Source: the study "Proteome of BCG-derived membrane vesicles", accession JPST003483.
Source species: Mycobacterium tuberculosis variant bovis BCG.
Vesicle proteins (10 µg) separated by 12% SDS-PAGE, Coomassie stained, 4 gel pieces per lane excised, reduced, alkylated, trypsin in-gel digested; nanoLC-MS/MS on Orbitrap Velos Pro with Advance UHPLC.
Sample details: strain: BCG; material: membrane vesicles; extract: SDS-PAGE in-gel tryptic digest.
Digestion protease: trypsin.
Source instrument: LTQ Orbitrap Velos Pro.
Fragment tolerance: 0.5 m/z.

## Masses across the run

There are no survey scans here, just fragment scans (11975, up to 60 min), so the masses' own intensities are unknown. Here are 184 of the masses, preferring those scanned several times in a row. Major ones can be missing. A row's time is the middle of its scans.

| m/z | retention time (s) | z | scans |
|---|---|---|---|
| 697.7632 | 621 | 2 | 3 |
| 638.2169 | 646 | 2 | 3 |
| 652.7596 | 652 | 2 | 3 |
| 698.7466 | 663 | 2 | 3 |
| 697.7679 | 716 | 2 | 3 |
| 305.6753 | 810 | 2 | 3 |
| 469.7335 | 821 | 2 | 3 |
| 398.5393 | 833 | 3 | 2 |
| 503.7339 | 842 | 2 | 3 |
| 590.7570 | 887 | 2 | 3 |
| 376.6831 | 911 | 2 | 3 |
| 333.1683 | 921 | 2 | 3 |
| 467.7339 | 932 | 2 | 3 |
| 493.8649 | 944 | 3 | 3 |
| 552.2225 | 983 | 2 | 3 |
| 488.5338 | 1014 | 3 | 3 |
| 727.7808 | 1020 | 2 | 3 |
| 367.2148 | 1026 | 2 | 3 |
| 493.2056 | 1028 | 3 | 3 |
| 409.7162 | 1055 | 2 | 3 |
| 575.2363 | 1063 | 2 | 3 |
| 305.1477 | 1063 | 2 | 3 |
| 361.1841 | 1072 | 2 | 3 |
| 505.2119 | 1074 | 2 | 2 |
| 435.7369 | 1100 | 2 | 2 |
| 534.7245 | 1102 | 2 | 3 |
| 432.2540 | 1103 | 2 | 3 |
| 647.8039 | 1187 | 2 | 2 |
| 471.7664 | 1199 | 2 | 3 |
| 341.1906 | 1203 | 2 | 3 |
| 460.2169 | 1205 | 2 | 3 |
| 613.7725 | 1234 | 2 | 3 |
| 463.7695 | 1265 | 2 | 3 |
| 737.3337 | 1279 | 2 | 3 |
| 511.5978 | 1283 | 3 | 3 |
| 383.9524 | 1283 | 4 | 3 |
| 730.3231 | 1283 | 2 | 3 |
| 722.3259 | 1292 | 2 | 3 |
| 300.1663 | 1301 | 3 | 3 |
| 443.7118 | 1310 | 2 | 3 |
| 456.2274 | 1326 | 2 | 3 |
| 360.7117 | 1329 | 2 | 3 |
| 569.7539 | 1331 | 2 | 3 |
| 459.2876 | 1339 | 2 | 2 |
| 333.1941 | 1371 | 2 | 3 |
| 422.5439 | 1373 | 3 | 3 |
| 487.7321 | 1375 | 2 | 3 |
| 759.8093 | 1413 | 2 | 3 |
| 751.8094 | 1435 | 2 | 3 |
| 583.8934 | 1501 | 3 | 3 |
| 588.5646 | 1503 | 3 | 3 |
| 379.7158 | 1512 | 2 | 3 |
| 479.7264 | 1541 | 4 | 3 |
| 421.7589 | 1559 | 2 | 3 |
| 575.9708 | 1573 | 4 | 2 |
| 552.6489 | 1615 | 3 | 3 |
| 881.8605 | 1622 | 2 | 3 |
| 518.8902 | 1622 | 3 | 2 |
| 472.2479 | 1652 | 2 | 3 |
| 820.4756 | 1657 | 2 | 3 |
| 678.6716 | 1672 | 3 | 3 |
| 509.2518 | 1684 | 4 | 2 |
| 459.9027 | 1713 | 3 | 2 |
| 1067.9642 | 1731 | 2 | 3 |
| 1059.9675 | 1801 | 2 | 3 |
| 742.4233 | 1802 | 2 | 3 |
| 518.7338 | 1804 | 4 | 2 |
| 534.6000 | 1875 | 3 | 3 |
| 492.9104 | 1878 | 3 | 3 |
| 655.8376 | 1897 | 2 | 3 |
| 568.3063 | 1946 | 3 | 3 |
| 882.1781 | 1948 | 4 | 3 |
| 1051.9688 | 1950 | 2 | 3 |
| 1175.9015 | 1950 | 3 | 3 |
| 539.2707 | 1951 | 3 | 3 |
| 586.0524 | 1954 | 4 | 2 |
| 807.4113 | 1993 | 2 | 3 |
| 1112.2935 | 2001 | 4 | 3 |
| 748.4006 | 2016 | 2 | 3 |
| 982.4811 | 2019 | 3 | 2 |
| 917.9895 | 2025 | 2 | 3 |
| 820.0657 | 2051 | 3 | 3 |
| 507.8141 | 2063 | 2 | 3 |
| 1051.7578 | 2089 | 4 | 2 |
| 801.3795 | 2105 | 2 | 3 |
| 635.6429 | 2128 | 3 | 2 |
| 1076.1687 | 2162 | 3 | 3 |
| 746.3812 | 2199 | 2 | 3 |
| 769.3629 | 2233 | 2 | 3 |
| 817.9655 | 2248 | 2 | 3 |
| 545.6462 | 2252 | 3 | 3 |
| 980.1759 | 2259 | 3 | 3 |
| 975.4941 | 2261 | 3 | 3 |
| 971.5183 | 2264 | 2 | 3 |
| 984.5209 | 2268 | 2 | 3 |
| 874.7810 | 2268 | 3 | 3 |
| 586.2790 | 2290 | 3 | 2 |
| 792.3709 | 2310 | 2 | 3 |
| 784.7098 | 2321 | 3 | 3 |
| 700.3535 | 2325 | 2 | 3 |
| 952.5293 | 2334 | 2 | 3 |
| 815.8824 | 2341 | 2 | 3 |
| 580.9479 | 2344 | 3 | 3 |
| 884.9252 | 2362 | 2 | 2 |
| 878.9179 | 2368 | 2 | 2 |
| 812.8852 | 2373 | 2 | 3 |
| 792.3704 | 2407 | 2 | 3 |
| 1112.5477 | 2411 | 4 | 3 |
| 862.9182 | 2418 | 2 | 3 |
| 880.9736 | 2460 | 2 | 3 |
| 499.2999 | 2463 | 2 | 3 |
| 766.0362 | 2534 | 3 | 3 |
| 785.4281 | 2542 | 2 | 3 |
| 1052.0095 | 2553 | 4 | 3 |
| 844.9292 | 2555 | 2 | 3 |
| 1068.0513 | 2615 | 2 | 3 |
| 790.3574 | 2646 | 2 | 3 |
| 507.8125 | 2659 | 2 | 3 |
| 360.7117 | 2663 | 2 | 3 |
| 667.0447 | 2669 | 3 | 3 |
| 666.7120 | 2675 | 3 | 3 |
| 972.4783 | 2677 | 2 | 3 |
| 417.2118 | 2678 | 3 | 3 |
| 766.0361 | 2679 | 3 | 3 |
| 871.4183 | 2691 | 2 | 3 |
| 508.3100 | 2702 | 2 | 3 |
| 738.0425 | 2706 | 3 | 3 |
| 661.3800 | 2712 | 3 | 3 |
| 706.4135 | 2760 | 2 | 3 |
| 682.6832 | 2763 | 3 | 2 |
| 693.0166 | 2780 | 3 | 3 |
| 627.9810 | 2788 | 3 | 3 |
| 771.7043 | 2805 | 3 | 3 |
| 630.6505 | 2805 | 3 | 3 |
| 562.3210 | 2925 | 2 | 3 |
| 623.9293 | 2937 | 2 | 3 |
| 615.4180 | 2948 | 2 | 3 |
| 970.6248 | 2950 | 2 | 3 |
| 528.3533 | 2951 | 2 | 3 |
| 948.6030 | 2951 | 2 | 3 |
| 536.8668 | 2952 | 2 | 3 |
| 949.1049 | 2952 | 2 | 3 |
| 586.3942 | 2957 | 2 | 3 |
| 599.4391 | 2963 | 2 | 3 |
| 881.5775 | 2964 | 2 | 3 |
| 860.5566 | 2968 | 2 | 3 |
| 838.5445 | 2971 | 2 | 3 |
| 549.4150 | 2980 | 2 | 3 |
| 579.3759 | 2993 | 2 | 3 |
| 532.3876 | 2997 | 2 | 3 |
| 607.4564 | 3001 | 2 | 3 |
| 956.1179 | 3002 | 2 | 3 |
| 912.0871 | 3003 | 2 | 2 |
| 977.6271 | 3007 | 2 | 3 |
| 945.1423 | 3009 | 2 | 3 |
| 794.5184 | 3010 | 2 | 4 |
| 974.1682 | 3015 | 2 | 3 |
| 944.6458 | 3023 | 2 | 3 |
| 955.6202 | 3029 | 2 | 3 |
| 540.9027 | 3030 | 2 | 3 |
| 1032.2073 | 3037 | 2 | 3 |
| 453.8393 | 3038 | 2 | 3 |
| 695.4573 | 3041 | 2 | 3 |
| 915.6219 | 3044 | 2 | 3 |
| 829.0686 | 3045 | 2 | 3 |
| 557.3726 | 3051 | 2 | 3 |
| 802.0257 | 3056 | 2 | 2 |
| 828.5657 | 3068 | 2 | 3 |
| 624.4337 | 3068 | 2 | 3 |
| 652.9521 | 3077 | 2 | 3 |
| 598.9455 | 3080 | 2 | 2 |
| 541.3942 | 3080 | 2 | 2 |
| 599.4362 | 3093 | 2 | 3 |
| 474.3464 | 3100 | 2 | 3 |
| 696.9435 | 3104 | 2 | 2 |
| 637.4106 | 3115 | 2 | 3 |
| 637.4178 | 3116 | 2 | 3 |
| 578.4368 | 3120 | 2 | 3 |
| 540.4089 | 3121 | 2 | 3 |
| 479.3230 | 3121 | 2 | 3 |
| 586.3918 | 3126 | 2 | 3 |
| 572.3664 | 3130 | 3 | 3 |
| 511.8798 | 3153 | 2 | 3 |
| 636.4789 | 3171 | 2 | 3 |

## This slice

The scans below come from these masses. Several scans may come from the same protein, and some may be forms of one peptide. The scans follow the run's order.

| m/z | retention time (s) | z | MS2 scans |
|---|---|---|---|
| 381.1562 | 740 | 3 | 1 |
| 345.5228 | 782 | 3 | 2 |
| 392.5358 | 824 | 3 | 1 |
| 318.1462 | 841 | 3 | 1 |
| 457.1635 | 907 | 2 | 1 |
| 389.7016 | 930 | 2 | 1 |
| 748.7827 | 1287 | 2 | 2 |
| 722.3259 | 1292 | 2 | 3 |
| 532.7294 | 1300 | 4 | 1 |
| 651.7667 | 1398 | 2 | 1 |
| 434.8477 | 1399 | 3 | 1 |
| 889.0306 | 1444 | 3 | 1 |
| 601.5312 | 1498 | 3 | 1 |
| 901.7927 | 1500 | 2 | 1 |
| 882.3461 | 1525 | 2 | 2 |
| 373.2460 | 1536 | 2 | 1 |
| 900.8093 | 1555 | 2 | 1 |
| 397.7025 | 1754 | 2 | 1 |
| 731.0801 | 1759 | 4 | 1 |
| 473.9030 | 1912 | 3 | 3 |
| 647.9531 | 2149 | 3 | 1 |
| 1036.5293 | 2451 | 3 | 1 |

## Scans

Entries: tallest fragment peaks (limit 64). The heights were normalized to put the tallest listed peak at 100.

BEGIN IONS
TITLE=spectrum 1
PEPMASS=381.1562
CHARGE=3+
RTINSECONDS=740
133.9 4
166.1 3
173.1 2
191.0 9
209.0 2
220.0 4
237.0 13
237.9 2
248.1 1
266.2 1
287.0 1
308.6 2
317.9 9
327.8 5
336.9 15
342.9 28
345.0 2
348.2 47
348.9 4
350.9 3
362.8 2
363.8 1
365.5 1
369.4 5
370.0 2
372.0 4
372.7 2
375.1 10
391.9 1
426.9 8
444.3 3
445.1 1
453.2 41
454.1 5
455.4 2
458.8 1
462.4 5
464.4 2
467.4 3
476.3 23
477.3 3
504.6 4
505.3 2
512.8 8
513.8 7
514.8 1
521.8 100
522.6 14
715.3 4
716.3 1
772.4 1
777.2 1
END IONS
Annotated peaks:
133.9  y1+
191.0  y2+
209.0  a2+
237.0  b2+
317.9  b7+++
336.9  b8+++
348.2  y8+++ or b3-NH3+
375.1  precursor-H2O+++
453.2  y7++
476.3  b7++
504.6  b8++
512.8  y8-H2O++
521.8  y8++
Top hit: VHKEC[Carbamidomethyl]C[Carbamidomethyl]HGD 0.99
Protein: Albumin (ALB, P02769, Bos taurus), a common contaminant

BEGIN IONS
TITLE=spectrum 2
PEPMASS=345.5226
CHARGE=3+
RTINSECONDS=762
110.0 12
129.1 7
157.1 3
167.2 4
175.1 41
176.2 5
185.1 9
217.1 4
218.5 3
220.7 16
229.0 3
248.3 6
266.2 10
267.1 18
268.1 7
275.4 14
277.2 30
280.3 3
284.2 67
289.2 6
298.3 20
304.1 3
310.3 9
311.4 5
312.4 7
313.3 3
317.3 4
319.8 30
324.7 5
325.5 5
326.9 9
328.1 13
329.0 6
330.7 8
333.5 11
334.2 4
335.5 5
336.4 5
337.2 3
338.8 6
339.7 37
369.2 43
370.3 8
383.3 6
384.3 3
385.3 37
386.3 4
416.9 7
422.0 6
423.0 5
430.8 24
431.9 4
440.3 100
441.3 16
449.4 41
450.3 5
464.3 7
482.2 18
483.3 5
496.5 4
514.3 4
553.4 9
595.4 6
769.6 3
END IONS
Annotated peaks:
110.0  imm(H)
157.1  y1-H2O+
175.1  y1+
185.1  y2++ or y4+++
220.7  y3++
266.2  b2+
277.2  y4++
298.3  b5++
339.7  precursor-H2O+++
369.2  y2+
370.3  y2+ M+1
385.3  y6++
430.8  b7++
440.3  y3+
441.3  y3+ M+1
449.4  y7++
482.2  b4+
483.3  b4+ M+1
553.4  y4+
595.4  b5+
769.6  y6+
Top hit: HKSEIAH[Carbamidomethyl]R 0.90
Protein: Albumin (ALB, P02769, Bos taurus), a common contaminant

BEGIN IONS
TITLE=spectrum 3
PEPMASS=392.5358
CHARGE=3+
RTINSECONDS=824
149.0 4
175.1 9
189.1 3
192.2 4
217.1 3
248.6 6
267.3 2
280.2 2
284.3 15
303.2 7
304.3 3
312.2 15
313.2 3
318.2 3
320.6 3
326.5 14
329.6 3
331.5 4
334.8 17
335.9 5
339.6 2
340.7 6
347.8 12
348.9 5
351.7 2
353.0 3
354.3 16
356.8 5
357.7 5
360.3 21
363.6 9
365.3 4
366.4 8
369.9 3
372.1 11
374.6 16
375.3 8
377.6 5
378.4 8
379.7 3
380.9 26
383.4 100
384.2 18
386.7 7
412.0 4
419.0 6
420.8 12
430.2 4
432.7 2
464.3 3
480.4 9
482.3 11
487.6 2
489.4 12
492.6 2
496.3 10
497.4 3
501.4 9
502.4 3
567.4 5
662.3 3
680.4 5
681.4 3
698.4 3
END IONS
Annotated peaks:
175.1  y1+
312.2  y2+
334.8  b9+++
347.8  y6-H2O++
354.3  y9+++
383.4  y3+
384.2  y3+ M+1
420.8  y7++
464.3  b4+
480.4  y8-H2O++
489.4  y8++
496.3  y4+
497.4  y4+ M+1
501.4  b9++
680.4  b6+
681.4  b6+ M+1
Top hit: DT[Dehydrated]HKSEIAHR 0.30 or D[Dehydrated]THKSEIAHR 0.25 or DTHKS[Dehydrated]EIAHR 0.20 or DTHKSE[Dehydrated]IAHR 0.15
Protein: Albumin (ALB, P02769, Bos taurus), a common contaminant

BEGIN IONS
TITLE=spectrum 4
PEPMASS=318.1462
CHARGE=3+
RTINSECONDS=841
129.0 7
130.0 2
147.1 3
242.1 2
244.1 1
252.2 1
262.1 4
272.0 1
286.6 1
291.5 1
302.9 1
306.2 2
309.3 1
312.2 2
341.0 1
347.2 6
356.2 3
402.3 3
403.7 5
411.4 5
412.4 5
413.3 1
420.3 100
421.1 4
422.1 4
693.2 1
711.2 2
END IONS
Annotated peaks:
129.0  y1-H2O+
147.1  y1+
262.1  y2+
312.2  precursor-H2O+++
347.2  y5-H2O++
356.2  y5++
403.7  b6++
420.3  y6++
422.1  y3+
711.2  y5+
Top hit: LKEC[Carbamidomethyl]C[Carbamidomethyl]DK 0.99
Protein: Albumin (ALB, P02769, Bos taurus), a common contaminant

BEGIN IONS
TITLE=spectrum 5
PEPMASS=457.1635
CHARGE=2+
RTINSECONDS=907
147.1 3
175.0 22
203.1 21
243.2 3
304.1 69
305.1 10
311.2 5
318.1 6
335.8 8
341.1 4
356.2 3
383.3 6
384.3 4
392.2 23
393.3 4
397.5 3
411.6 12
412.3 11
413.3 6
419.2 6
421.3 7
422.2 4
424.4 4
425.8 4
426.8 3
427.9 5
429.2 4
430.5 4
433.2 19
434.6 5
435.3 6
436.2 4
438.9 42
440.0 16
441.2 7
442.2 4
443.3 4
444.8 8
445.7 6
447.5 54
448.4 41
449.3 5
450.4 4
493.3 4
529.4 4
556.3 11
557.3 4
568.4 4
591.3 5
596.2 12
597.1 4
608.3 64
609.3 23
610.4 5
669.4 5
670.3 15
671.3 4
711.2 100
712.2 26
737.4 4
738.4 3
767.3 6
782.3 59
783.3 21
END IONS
Annotated peaks:
147.1  y1+
175.0  a2+
203.1  b2+
318.1  b3+
419.2  y3-NH3+
596.2  y4+
597.1  y4+ M+1
711.2  y5+
712.2  y5+ M+1
767.3  b6+
782.3  y6+
783.3  y6+ M+1
Top hit: MADC[Carbamidomethyl]C[Carbamidomethyl]EK 0.95
Protein: Albumin (ALB, P02769, Bos taurus), a common contaminant

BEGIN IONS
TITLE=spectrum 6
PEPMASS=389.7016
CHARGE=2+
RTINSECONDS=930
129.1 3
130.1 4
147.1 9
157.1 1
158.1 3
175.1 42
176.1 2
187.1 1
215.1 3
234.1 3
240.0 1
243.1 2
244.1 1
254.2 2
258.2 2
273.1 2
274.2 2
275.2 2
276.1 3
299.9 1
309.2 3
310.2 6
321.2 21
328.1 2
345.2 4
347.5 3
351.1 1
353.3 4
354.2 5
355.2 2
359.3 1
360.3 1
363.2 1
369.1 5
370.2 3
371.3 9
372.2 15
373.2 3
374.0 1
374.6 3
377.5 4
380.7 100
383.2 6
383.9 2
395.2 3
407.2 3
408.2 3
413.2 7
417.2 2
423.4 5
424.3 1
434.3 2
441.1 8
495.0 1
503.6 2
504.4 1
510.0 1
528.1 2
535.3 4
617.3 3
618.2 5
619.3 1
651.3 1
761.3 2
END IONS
Annotated peaks:
129.1  y1-H2O+
130.1  y1-NH3+
147.1  y1+
234.1  y2+
321.2  y3+
345.2  b3+
380.7  precursor-H2O++
434.3  y4+
441.1  b4-NH3+
535.3  y5+
Top hit: QDTISSK 0.98
Protein: Albumin (ALB, P02769, Bos taurus), a common contaminant

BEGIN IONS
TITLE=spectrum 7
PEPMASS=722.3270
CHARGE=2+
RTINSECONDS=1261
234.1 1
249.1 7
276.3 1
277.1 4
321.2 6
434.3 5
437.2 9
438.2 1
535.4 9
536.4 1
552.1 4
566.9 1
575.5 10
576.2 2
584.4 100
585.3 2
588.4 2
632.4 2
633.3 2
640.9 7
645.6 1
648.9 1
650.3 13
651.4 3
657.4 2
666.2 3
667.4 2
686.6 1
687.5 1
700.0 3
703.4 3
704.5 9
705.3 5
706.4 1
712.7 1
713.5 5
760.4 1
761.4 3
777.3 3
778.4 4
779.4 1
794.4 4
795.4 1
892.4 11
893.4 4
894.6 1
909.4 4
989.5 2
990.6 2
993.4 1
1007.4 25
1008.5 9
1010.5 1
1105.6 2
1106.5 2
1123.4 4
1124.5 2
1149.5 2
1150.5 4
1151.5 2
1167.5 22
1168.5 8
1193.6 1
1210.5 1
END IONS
Against scan 6, this peptide measures about 665.25 Da heavier. Shared peaks include that scan's y3+, y4+ and y5+.
Annotated peaks:
249.1  a2+
277.1  b2+
321.2  y3+
434.3  y4+
437.2  b3+
438.2  b3+ M+1
535.4  y5+
536.4  y5+ M+1
552.1  b4+
575.5  y10-H2O++
584.4  y10++
633.3  y6-NH3+
640.9  y11++
650.3  y6+
651.4  y6+ M+1
666.2  b5+
713.5  precursor-H2O++
761.4  y7-NH3+
777.3  b6-NH3+
778.4  y7+
779.4  y7+ M+1
794.4  b6+
795.4  b6+ M+1
892.4  y8+
893.4  y8+ M+1
909.4  b7+
1007.4  y9+
1008.5  y9+ M+1
1106.5  b9-NH3+
1123.4  b9+
1124.5  b9+ M+1
1149.5  y10-H2O+
1150.5  y10-NH3+
1151.5  y10-NH3+ M+1
1167.5  y10+
1168.5  y10+ M+1
1210.5  b10+
Top hit: YIC[Carbamidomethyl]DNQDTISSK 0.99
Protein: Albumin (ALB, P02769, Bos taurus), a common contaminant

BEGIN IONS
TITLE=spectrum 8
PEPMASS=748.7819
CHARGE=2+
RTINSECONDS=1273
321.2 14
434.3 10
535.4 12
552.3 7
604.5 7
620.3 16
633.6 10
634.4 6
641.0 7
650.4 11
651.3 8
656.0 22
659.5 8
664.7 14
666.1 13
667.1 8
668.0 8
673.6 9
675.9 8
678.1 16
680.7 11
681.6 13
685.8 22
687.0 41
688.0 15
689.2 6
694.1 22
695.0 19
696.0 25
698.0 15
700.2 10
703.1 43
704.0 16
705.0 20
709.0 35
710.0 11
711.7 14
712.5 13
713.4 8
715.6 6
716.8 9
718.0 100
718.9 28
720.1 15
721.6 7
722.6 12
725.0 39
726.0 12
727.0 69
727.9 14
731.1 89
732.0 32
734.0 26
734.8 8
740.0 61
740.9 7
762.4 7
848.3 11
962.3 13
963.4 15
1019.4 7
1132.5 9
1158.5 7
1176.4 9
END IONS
Annotated peaks:
321.2  y3+
434.3  y4+
535.4  y5+
552.3  b4+
666.1  b5+
703.1  y6+
704.0  y6+ M+1
740.0  precursor-H2O++
962.3  b7+
1158.5  b9-H2O+
1176.4  b9+
Top hit: YIC[Carbamidomethyl]DNQDTISSK and an iron(III) ion in place of three protons (+52.911 Da), position not fixed by the fragments 0.40 or something else 0.60
Protein: Albumin (ALB, P02769, Bos taurus), a common contaminant, if the peptide is right

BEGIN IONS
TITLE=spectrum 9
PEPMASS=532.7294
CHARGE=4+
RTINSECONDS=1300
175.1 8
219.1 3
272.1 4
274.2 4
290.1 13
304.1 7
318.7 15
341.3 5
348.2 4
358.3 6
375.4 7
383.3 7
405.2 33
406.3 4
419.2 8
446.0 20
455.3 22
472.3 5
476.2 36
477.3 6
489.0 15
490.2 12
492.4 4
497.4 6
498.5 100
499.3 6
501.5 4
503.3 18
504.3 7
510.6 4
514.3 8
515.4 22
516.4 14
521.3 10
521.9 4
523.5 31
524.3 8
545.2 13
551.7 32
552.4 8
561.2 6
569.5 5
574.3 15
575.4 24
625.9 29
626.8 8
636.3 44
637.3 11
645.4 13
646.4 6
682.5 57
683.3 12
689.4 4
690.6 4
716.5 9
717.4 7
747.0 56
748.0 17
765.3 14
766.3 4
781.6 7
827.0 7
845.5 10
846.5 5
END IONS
Annotated peaks: no ion series assigned
Top hit: unknown

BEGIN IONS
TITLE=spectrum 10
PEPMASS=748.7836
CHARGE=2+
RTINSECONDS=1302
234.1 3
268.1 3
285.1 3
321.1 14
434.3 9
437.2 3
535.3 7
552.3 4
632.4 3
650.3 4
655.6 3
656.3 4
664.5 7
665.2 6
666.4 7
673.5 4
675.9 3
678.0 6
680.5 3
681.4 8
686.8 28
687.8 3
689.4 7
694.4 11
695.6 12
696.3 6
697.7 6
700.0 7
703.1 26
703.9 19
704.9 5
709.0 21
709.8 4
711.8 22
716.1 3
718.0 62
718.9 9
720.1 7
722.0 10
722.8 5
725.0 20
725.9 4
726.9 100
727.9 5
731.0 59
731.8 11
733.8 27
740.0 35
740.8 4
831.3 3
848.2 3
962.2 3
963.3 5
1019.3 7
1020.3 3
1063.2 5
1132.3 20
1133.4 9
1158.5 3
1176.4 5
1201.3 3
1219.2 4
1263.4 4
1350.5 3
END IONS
Annotated peaks:
234.1  y2+
321.1  y3+
434.3  y4+
437.2  b3+
535.3  y5+
552.3  b4+
666.4  b5+
703.1  y6+
740.0  precursor-H2O++
831.3  y7+
962.2  b7+
1063.2  b8+
1158.5  b9-H2O+
1176.4  b9+
1263.4  b10+
1350.5  b11+
Top hit: YIC[Carbamidomethyl]DNQDTISSK, carrying an iron(III) ion in place of three protons (+52.911 Da) at an undetermined site 0.40 or something else 0.60
Protein: Albumin (ALB, P02769, Bos taurus), a common contaminant, if the peptide is right

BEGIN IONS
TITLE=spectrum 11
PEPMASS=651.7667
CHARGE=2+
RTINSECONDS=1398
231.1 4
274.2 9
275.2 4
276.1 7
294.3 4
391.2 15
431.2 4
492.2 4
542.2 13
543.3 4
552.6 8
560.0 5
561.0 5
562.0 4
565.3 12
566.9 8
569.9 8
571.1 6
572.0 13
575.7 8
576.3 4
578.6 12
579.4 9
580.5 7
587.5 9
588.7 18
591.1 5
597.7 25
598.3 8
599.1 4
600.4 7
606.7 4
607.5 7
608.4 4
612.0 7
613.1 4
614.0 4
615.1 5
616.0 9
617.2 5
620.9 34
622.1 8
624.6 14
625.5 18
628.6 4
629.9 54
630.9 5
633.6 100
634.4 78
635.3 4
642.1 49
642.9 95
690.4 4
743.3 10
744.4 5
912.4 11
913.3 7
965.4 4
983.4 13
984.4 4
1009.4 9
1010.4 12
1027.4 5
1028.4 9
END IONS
Annotated peaks: no ion series assigned
Top hit: unassigned

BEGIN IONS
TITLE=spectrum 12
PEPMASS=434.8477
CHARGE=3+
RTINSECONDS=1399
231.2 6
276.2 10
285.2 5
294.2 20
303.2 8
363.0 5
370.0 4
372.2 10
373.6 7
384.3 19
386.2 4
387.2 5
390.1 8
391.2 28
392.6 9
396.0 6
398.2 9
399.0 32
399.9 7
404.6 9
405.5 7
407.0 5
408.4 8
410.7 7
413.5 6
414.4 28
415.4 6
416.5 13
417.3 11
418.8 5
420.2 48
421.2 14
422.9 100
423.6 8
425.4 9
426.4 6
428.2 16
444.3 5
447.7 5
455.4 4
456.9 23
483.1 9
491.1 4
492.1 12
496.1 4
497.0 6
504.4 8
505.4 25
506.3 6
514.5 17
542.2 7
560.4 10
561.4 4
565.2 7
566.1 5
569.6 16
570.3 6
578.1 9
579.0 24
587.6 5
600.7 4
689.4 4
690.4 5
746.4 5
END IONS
Annotated peaks:
276.2  b2+
294.2  y2+
391.2  b3+
456.9  y7++
504.4  b4+
505.4  b8++ or y8-H2O++
514.5  y8++
560.4  y4+
579.0  b9++
Top hit: FKDLGEEHFK plus an iron(III) ion in place of three protons (+52.911 Da), site not determined 0.90
Protein: Albumin (ALB, P02769, Bos taurus), a common contaminant

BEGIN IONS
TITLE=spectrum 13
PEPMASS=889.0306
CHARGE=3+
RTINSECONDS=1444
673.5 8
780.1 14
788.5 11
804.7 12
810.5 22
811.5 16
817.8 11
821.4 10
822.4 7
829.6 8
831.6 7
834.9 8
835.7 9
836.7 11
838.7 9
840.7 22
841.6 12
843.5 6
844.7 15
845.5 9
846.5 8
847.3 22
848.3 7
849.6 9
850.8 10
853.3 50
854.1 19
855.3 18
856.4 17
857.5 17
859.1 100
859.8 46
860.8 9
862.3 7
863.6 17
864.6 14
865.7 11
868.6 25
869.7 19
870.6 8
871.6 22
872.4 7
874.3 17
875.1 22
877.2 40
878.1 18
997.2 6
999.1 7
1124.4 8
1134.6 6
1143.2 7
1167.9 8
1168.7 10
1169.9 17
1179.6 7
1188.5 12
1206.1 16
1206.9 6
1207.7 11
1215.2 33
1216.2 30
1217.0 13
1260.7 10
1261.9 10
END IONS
Annotated peaks:
673.5  y6+
788.5  y7+
829.6  y14++
1134.6  y10+
1167.9  b19++
1215.2  y20++
Top hit: VHKEC[Carbamidomethyl]C[Carbamidomethyl]HGDLLEC[Carbamidomethyl]ADDRADLAK with an iron(III) ion in place of three protons (+52.911 Da); the site is not settled 0.40 or something else 0.60
Protein: Albumin (ALB, P02769, Bos taurus), a common contaminant, if the peptide is right

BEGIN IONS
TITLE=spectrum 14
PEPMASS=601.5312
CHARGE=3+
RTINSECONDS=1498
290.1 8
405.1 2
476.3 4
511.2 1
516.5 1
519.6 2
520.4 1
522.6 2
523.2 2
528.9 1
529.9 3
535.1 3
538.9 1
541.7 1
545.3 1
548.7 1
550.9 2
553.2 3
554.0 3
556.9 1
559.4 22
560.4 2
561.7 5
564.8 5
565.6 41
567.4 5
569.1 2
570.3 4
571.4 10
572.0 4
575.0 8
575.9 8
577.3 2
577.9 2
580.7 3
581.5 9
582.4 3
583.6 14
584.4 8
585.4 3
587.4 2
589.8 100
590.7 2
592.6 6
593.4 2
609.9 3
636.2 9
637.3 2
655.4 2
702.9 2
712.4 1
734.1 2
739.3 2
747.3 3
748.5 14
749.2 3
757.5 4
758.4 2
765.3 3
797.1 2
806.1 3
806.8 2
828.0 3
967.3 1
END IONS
Annotated peaks:
290.1  b2+ or y2+
405.1  y3+
476.3  y4+
571.4  y9-H2O++
636.2  y5+
637.3  y5+ M+1
747.3  y6-H2O+
748.5  y12-H2O++ or b12-H2O++
765.3  y6+
Top hit: EC[Carbamidomethyl]C[Carbamidomethyl]HGDLLEC[Carbamidomethyl]ADDR, carrying an iron(III) ion in place of three protons (+52.911 Da) at an undetermined site 0.90
Protein: Albumin (ALB, P02769, Bos taurus), a common contaminant

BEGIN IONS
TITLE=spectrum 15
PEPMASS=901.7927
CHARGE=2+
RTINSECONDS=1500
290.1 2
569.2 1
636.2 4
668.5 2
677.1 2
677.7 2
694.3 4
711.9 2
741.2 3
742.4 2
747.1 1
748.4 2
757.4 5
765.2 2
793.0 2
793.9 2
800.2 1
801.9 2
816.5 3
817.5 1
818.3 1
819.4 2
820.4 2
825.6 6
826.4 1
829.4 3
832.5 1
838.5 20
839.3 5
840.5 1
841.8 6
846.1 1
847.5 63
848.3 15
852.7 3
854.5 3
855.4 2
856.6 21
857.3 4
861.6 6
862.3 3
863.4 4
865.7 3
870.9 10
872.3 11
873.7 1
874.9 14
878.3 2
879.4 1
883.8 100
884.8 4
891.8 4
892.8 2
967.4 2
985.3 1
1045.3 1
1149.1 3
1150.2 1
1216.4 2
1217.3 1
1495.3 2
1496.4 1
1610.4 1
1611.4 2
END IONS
Annotated peaks:
636.2  y5+
741.2  b6-H2O+
854.5  b7-H2O+
855.4  b7-H2O+ M+1
872.3  b7+
967.4  b8-H2O+
1216.4  y10+
1217.3  y10+ M+1
Top hit: EC[Carbamidomethyl]C[Carbamidomethyl]HGDLLEC[Carbamidomethyl]ADDR with an iron(III) ion in place of three protons (+52.911 Da); the site is not settled 0.40 or something else 0.60
Protein: Albumin (ALB, P02769, Bos taurus), a common contaminant, if the peptide is right

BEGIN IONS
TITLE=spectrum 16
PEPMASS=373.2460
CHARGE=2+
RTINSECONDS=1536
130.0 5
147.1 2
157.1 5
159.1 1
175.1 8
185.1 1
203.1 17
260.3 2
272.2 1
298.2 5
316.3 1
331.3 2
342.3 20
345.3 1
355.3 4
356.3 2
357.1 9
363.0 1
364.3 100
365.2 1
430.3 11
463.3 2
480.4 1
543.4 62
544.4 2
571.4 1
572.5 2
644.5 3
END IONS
Annotated peaks:
130.0  y1-NH3+
175.1  a2+
203.1  b2+
298.2  b3-H2O+
364.3  precursor-H2O++
430.3  y4+
543.4  y5+
544.4  y5+ M+1
644.5  y6+
Top hit: TTIVALK 0.99
Protein: Proteasome subunit beta (prcB, P9WHT9)

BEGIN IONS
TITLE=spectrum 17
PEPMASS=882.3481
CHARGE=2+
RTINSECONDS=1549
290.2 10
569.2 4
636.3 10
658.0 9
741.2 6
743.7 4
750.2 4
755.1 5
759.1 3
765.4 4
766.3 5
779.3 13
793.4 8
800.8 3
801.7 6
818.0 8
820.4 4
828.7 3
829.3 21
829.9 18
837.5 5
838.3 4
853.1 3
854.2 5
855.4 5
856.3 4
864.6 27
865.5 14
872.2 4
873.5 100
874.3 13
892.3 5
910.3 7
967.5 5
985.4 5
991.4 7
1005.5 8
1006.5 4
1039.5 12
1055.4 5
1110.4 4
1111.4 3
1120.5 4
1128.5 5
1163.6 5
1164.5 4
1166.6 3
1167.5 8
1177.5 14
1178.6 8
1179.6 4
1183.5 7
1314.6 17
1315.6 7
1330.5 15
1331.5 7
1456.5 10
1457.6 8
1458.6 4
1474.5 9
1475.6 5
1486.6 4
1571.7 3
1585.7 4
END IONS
Annotated peaks:
290.2  y2+ or b2+
569.2  b4-H2O+
636.3  y5+
658.0  y11++
741.2  b6-H2O+
759.1  b6+
779.3  y6+
818.0  y13++
854.2  b7-H2O+
872.2  b7+
873.5  precursor-H2O++
892.3  y7+
967.5  b8-H2O+
985.4  b8+
1005.5  y8+
1006.5  y8+ M+1
1110.4  b9-H2O+
1120.5  y9+
1128.5  b9+
1177.5  y10+
1178.6  y10+ M+1
1314.6  y11+
1315.6  y11+ M+1
1456.5  b12-H2O+
1474.5  b12+
1475.6  b12+ M+1
1571.7  b13-H2O+
Top hit: EC[Carbamidomethyl]C[Carbamidomethyl]HGDLLE[Methyl]C[Carbamidomethyl]ADDR 0.90
Protein: Albumin (ALB, P02769, Bos taurus), a common contaminant

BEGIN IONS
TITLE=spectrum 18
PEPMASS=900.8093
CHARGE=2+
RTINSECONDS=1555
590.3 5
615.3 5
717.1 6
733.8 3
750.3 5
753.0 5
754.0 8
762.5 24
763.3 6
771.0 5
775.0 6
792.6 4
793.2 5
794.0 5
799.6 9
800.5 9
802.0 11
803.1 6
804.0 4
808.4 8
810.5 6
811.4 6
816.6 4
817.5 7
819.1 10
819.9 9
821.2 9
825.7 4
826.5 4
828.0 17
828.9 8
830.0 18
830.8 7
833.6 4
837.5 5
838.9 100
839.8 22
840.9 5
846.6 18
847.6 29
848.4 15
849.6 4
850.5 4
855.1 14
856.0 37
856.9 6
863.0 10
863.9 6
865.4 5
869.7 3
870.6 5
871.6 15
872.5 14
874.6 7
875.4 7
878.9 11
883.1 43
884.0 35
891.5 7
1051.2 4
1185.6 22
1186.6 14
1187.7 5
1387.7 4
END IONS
Annotated peaks:
590.3  y5+
733.8  y11++
750.3  y6+
762.5  y12++
891.5  b7+
1051.2  b8+
Top hit: YNGVFQEC[Carbamidomethyl]C[Carbamidomethyl]QAEDK, carrying an iron(III) ion in place of three protons (+52.911 Da) at an undetermined site 0.40 or something else 0.60
Protein: Albumin (ALB, P02769, Bos taurus), a common contaminant, if the peptide is right

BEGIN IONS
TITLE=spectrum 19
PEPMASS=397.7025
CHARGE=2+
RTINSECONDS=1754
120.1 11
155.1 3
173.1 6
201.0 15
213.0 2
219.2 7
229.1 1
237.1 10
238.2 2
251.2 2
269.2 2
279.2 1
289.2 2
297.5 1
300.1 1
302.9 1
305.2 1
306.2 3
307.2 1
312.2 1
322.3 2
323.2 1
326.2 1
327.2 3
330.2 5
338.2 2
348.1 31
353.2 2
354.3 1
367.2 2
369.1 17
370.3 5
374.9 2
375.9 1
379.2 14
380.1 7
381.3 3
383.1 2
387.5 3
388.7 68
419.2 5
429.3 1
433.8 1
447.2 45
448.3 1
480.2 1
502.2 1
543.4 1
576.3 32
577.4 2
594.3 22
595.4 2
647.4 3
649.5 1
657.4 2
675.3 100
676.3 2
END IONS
Annotated peaks:
173.1  a2+
201.0  b2+
219.2  y2+
348.1  y3+ or b3+
388.7  precursor-H2O++
419.2  a4+
447.2  y4+
448.3  y4+ M+1
576.3  b5+
577.4  b5+ M+1
594.3  y5+
595.4  y5+ M+1
647.4  a6+
675.3  b6+
676.3  b6+ M+1
Top hit: AEFVEVT 0.98
Protein: Albumin (ALB, P02769, Bos taurus), a common contaminant

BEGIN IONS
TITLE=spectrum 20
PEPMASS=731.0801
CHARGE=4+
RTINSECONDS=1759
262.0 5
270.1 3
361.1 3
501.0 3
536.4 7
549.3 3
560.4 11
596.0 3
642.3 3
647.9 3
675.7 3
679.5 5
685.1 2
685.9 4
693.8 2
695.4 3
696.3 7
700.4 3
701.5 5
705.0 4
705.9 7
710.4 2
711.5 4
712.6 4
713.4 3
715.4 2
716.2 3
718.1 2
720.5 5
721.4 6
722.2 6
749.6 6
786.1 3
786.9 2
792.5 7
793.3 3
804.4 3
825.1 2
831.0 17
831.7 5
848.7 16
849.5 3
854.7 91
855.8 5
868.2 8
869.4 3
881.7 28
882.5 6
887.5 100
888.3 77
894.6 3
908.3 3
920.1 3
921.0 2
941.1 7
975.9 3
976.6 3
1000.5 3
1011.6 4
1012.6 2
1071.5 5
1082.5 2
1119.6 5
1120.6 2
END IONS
Annotated peaks:
262.0  b2+
549.3  y4+
721.4  y6+
831.0  y21+++
848.7  y22-H2O+++
854.7  y22+++
881.7  y23-H2O+++
887.5  y23+++
975.9  y16++
1011.6  y17++
1082.5  y9+
Top hit: TC[Carbamidomethyl]VADESHAGC[Carbamidomethyl]EKSLH[Carbamidomethyl]TLFGDELC[Carbamidomethyl]K 0.35 or TC[Carbamidomethyl]VADESHAGC[Carbamidomethyl]EK[Carbamidomethyl]SLHTLFGDELC[Carbamidomethyl]K 0.15 or TC[Carbamidomethyl]VADESHAGC[Carbamidomethyl]E[Carbamidomethyl]KSLHTLFGDELC[Carbamidomethyl]K 0.10 or something else 0.40
Protein: Albumin (ALB, P02769, Bos taurus), a common contaminant, if the peptide is right

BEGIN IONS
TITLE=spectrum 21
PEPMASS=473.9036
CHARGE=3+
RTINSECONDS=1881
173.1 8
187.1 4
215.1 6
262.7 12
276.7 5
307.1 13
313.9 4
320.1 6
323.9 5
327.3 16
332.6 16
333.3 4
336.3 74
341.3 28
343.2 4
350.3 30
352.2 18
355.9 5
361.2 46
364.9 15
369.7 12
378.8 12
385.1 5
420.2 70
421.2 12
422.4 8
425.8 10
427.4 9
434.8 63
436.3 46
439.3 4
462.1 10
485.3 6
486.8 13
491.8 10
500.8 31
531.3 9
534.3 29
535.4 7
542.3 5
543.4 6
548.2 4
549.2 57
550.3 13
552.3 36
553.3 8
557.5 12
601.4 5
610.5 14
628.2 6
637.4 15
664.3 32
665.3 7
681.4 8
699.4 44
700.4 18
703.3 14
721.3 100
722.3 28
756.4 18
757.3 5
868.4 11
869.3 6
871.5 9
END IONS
Annotated peaks:
173.1  a2+
276.7  b5++
307.1  y2+
320.1  b3-H2O+
341.3  b6-H2O++
350.3  b6++
352.2  y6-H2O++
361.2  y6++
369.7  b7-H2O++
378.8  b7++
420.2  y3+
425.8  y7-H2O++
427.4  b8-H2O++
434.8  y7++
436.3  b8++
439.3  b4+
500.8  b9++
534.3  b5-H2O+
535.4  b5-H2O+ M+1
548.2  b10-H2O++
549.2  y4+
550.3  y4+ M+1
552.3  b5+
553.3  b5+ M+1
557.5  b10++
601.4  y10-H2O++
610.5  y10++
637.4  b11++
664.3  y5+
665.3  y5+ M+1
681.4  b6-H2O+
699.4  b6+
700.4  b6+ M+1
703.3  y6-H2O+
721.3  y6+
722.3  y6+ M+1
756.4  b7+
757.3  b7+ M+1
868.4  y7+
869.3  y7+ M+1
871.5  b8+
Top hit: SLHTLFGDELC[Carbamidomethyl]K 0.99
Protein: Albumin (ALB, P02769, Bos taurus), a common contaminant

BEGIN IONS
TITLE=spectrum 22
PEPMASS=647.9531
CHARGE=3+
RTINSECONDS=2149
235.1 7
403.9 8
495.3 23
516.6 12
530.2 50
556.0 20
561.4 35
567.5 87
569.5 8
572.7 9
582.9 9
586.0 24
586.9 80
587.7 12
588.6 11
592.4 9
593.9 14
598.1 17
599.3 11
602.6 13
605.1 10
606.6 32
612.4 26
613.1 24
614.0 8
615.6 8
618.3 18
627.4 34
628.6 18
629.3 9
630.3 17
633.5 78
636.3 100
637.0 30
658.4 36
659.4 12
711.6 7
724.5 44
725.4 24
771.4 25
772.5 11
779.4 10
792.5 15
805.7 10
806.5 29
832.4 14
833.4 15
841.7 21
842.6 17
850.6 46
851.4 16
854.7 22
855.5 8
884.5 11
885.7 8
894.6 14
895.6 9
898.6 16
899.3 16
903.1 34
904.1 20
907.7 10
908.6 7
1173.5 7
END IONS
Annotated peaks:
235.1  b2+
495.3  y4+
658.4  y5+
659.4  y5+ M+1
724.5  b11++
771.4  y6+
772.5  y6+ M+1
779.4  b6+
832.4  b13-H2O++
841.7  b13++
854.7  y13++
884.5  y7+
885.7  y7+ M+1
898.6  b14++
903.1  y14++
Top hit: HPYFYAPELLYYANK, carrying an iron(III) ion in place of three protons (+52.911 Da) at an undetermined site 0.90
Protein: Albumin (ALB, P02769, Bos taurus), a common contaminant

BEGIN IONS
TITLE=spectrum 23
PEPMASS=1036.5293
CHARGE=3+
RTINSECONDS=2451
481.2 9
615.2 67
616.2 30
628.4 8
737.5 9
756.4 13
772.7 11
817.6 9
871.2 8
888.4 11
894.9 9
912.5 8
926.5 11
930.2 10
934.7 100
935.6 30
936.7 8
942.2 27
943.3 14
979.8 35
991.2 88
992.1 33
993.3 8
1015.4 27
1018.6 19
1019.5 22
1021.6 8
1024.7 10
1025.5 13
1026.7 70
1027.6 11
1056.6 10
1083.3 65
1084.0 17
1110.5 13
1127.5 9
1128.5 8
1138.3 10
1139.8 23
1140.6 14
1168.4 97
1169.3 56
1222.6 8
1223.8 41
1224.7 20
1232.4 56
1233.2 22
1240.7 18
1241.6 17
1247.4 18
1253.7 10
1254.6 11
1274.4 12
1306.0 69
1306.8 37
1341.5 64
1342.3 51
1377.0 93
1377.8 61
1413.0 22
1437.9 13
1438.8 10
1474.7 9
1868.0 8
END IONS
Annotated peaks:
481.2  b6-NH3+
615.2  y6+
616.2  y6+ M+1
628.4  b7-NH3+
737.5  y14++
756.4  b8-NH3+
772.7  y15++
817.6  y8+
888.4  y9+
926.5  b10-NH3+
934.7  y18++
942.2  y28+++
979.8  y29+++
991.2  y19++
1025.5  y10+
1026.7  y20++
1056.6  b11+
1083.3  y21++
1110.5  b22++ or b12-NH3+
1127.5  b12+
1128.5  b12+ M+1
1138.3  y11+
1139.8  y22++
1168.4  y23++
1222.6  b13-H2O+
1232.4  y24++
1240.7  b13+
1241.6  b13+ M+1
1247.4  b25++
1253.7  y12+
1306.0  y25++
1341.5  y26++
1377.0  y27++
1868.0  y18+
Top hit: GNLAAAM[Oxidation]QGLLALPLLAGYDIHASDPQSAGR 0.99
Protein: Proteasome subunit beta (prcB, P9WHT9)

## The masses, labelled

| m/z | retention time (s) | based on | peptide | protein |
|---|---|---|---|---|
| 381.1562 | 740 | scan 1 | VHKEC[Carbamidomethyl]C[Carbamidomethyl]HGD | ALB of Bos taurus, a contaminant |
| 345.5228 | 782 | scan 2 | HKSEIAH[Carbamidomethyl]R | ALB of Bos taurus, a contaminant |
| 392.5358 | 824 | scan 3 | DT[Dehydrated]HKSEIAHR (site uncertain) | ALB of Bos taurus, a contaminant |
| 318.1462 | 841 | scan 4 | LKEC[Carbamidomethyl]C[Carbamidomethyl]DK | ALB of Bos taurus, a contaminant |
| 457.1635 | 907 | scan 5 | MADC[Carbamidomethyl]C[Carbamidomethyl]EK | ALB of Bos taurus, a contaminant |
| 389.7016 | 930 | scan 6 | QDTISSK | ALB of Bos taurus, a contaminant |
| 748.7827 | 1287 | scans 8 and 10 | YIC[Carbamidomethyl]DNQDTISSK plus an iron(III) ion in place of three protons (+52.911 Da), site not determined (only a guess) | ALB of Bos taurus, a contaminant, if the peptide is right |
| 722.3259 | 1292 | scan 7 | YIC[Carbamidomethyl]DNQDTISSK | ALB of Bos taurus, a contaminant |
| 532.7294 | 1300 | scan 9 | unassigned | - |
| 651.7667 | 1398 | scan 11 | unassigned | - |
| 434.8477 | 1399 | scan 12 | FKDLGEEHFK with an iron(III) ion in place of three protons (+52.911 Da) (unlocalised) | ALB of Bos taurus, a contaminant |
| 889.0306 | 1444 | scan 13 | VHKEC[Carbamidomethyl]C[Carbamidomethyl]HGDLLEC[Carbamidomethyl]ADDRADLAK + an iron(III) ion in place of three protons (+52.911 Da) (site open) (only a guess) | ALB of Bos taurus, a contaminant, if the peptide is right |
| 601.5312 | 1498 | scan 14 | EC[Carbamidomethyl]C[Carbamidomethyl]HGDLLEC[Carbamidomethyl]ADDR plus an iron(III) ion in place of three protons (+52.911 Da), site not determined | ALB of Bos taurus, a contaminant |
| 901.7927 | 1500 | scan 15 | EC[Carbamidomethyl]C[Carbamidomethyl]HGDLLEC[Carbamidomethyl]ADDR with an iron(III) ion in place of three protons (+52.911 Da); the site is not settled (only a guess) | ALB of Bos taurus, a contaminant, if the peptide is right |
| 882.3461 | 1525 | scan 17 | EC[Carbamidomethyl]C[Carbamidomethyl]HGDLLE[Methyl]C[Carbamidomethyl]ADDR | ALB of Bos taurus, a contaminant |
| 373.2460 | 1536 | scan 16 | TTIVALK | prcB |
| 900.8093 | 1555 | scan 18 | YNGVFQEC[Carbamidomethyl]C[Carbamidomethyl]QAEDK with an iron(III) ion in place of three protons (+52.911 Da); the site is not settled (only a guess) | ALB of Bos taurus, a contaminant, if the peptide is right |
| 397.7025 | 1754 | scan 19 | AEFVEVT | ALB of Bos taurus, a contaminant |
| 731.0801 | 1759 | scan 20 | TC[Carbamidomethyl]VADESHAGC[Carbamidomethyl]EKSLH[Carbamidomethyl]TLFGDELC[Carbamidomethyl]K (only a guess) | ALB of Bos taurus, a contaminant, if the peptide is right |
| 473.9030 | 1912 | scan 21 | SLHTLFGDELC[Carbamidomethyl]K | ALB of Bos taurus, a contaminant |
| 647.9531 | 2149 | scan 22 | HPYFYAPELLYYANK, carrying an iron(III) ion in place of three protons (+52.911 Da) at an undetermined site | ALB of Bos taurus, a contaminant |
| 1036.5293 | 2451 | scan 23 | GNLAAAM[Oxidation]QGLLALPLLAGYDIHASDPQSAGR | prcB |

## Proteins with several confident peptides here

- Scans 1, 2, 3, 4, 5, 6, 7, 12, 14, 17, 19, 21 and 22: 12 peptides of Albumin (ALB, P02769, Bos taurus), a common contaminant. These scans cover residues 25-44, 89-100, 111-117, 169-183, 249-255, 264-280 and 286-304 of its 607 residues. Scans 8, 10, 13, 15, 18 and 20 may belong here too.
- Scans 16 and 23: 2 peptides of Proteasome subunit beta (prcB, P9WHT9). These scans cover residues 58-64 and 146-176 of its 291 residues.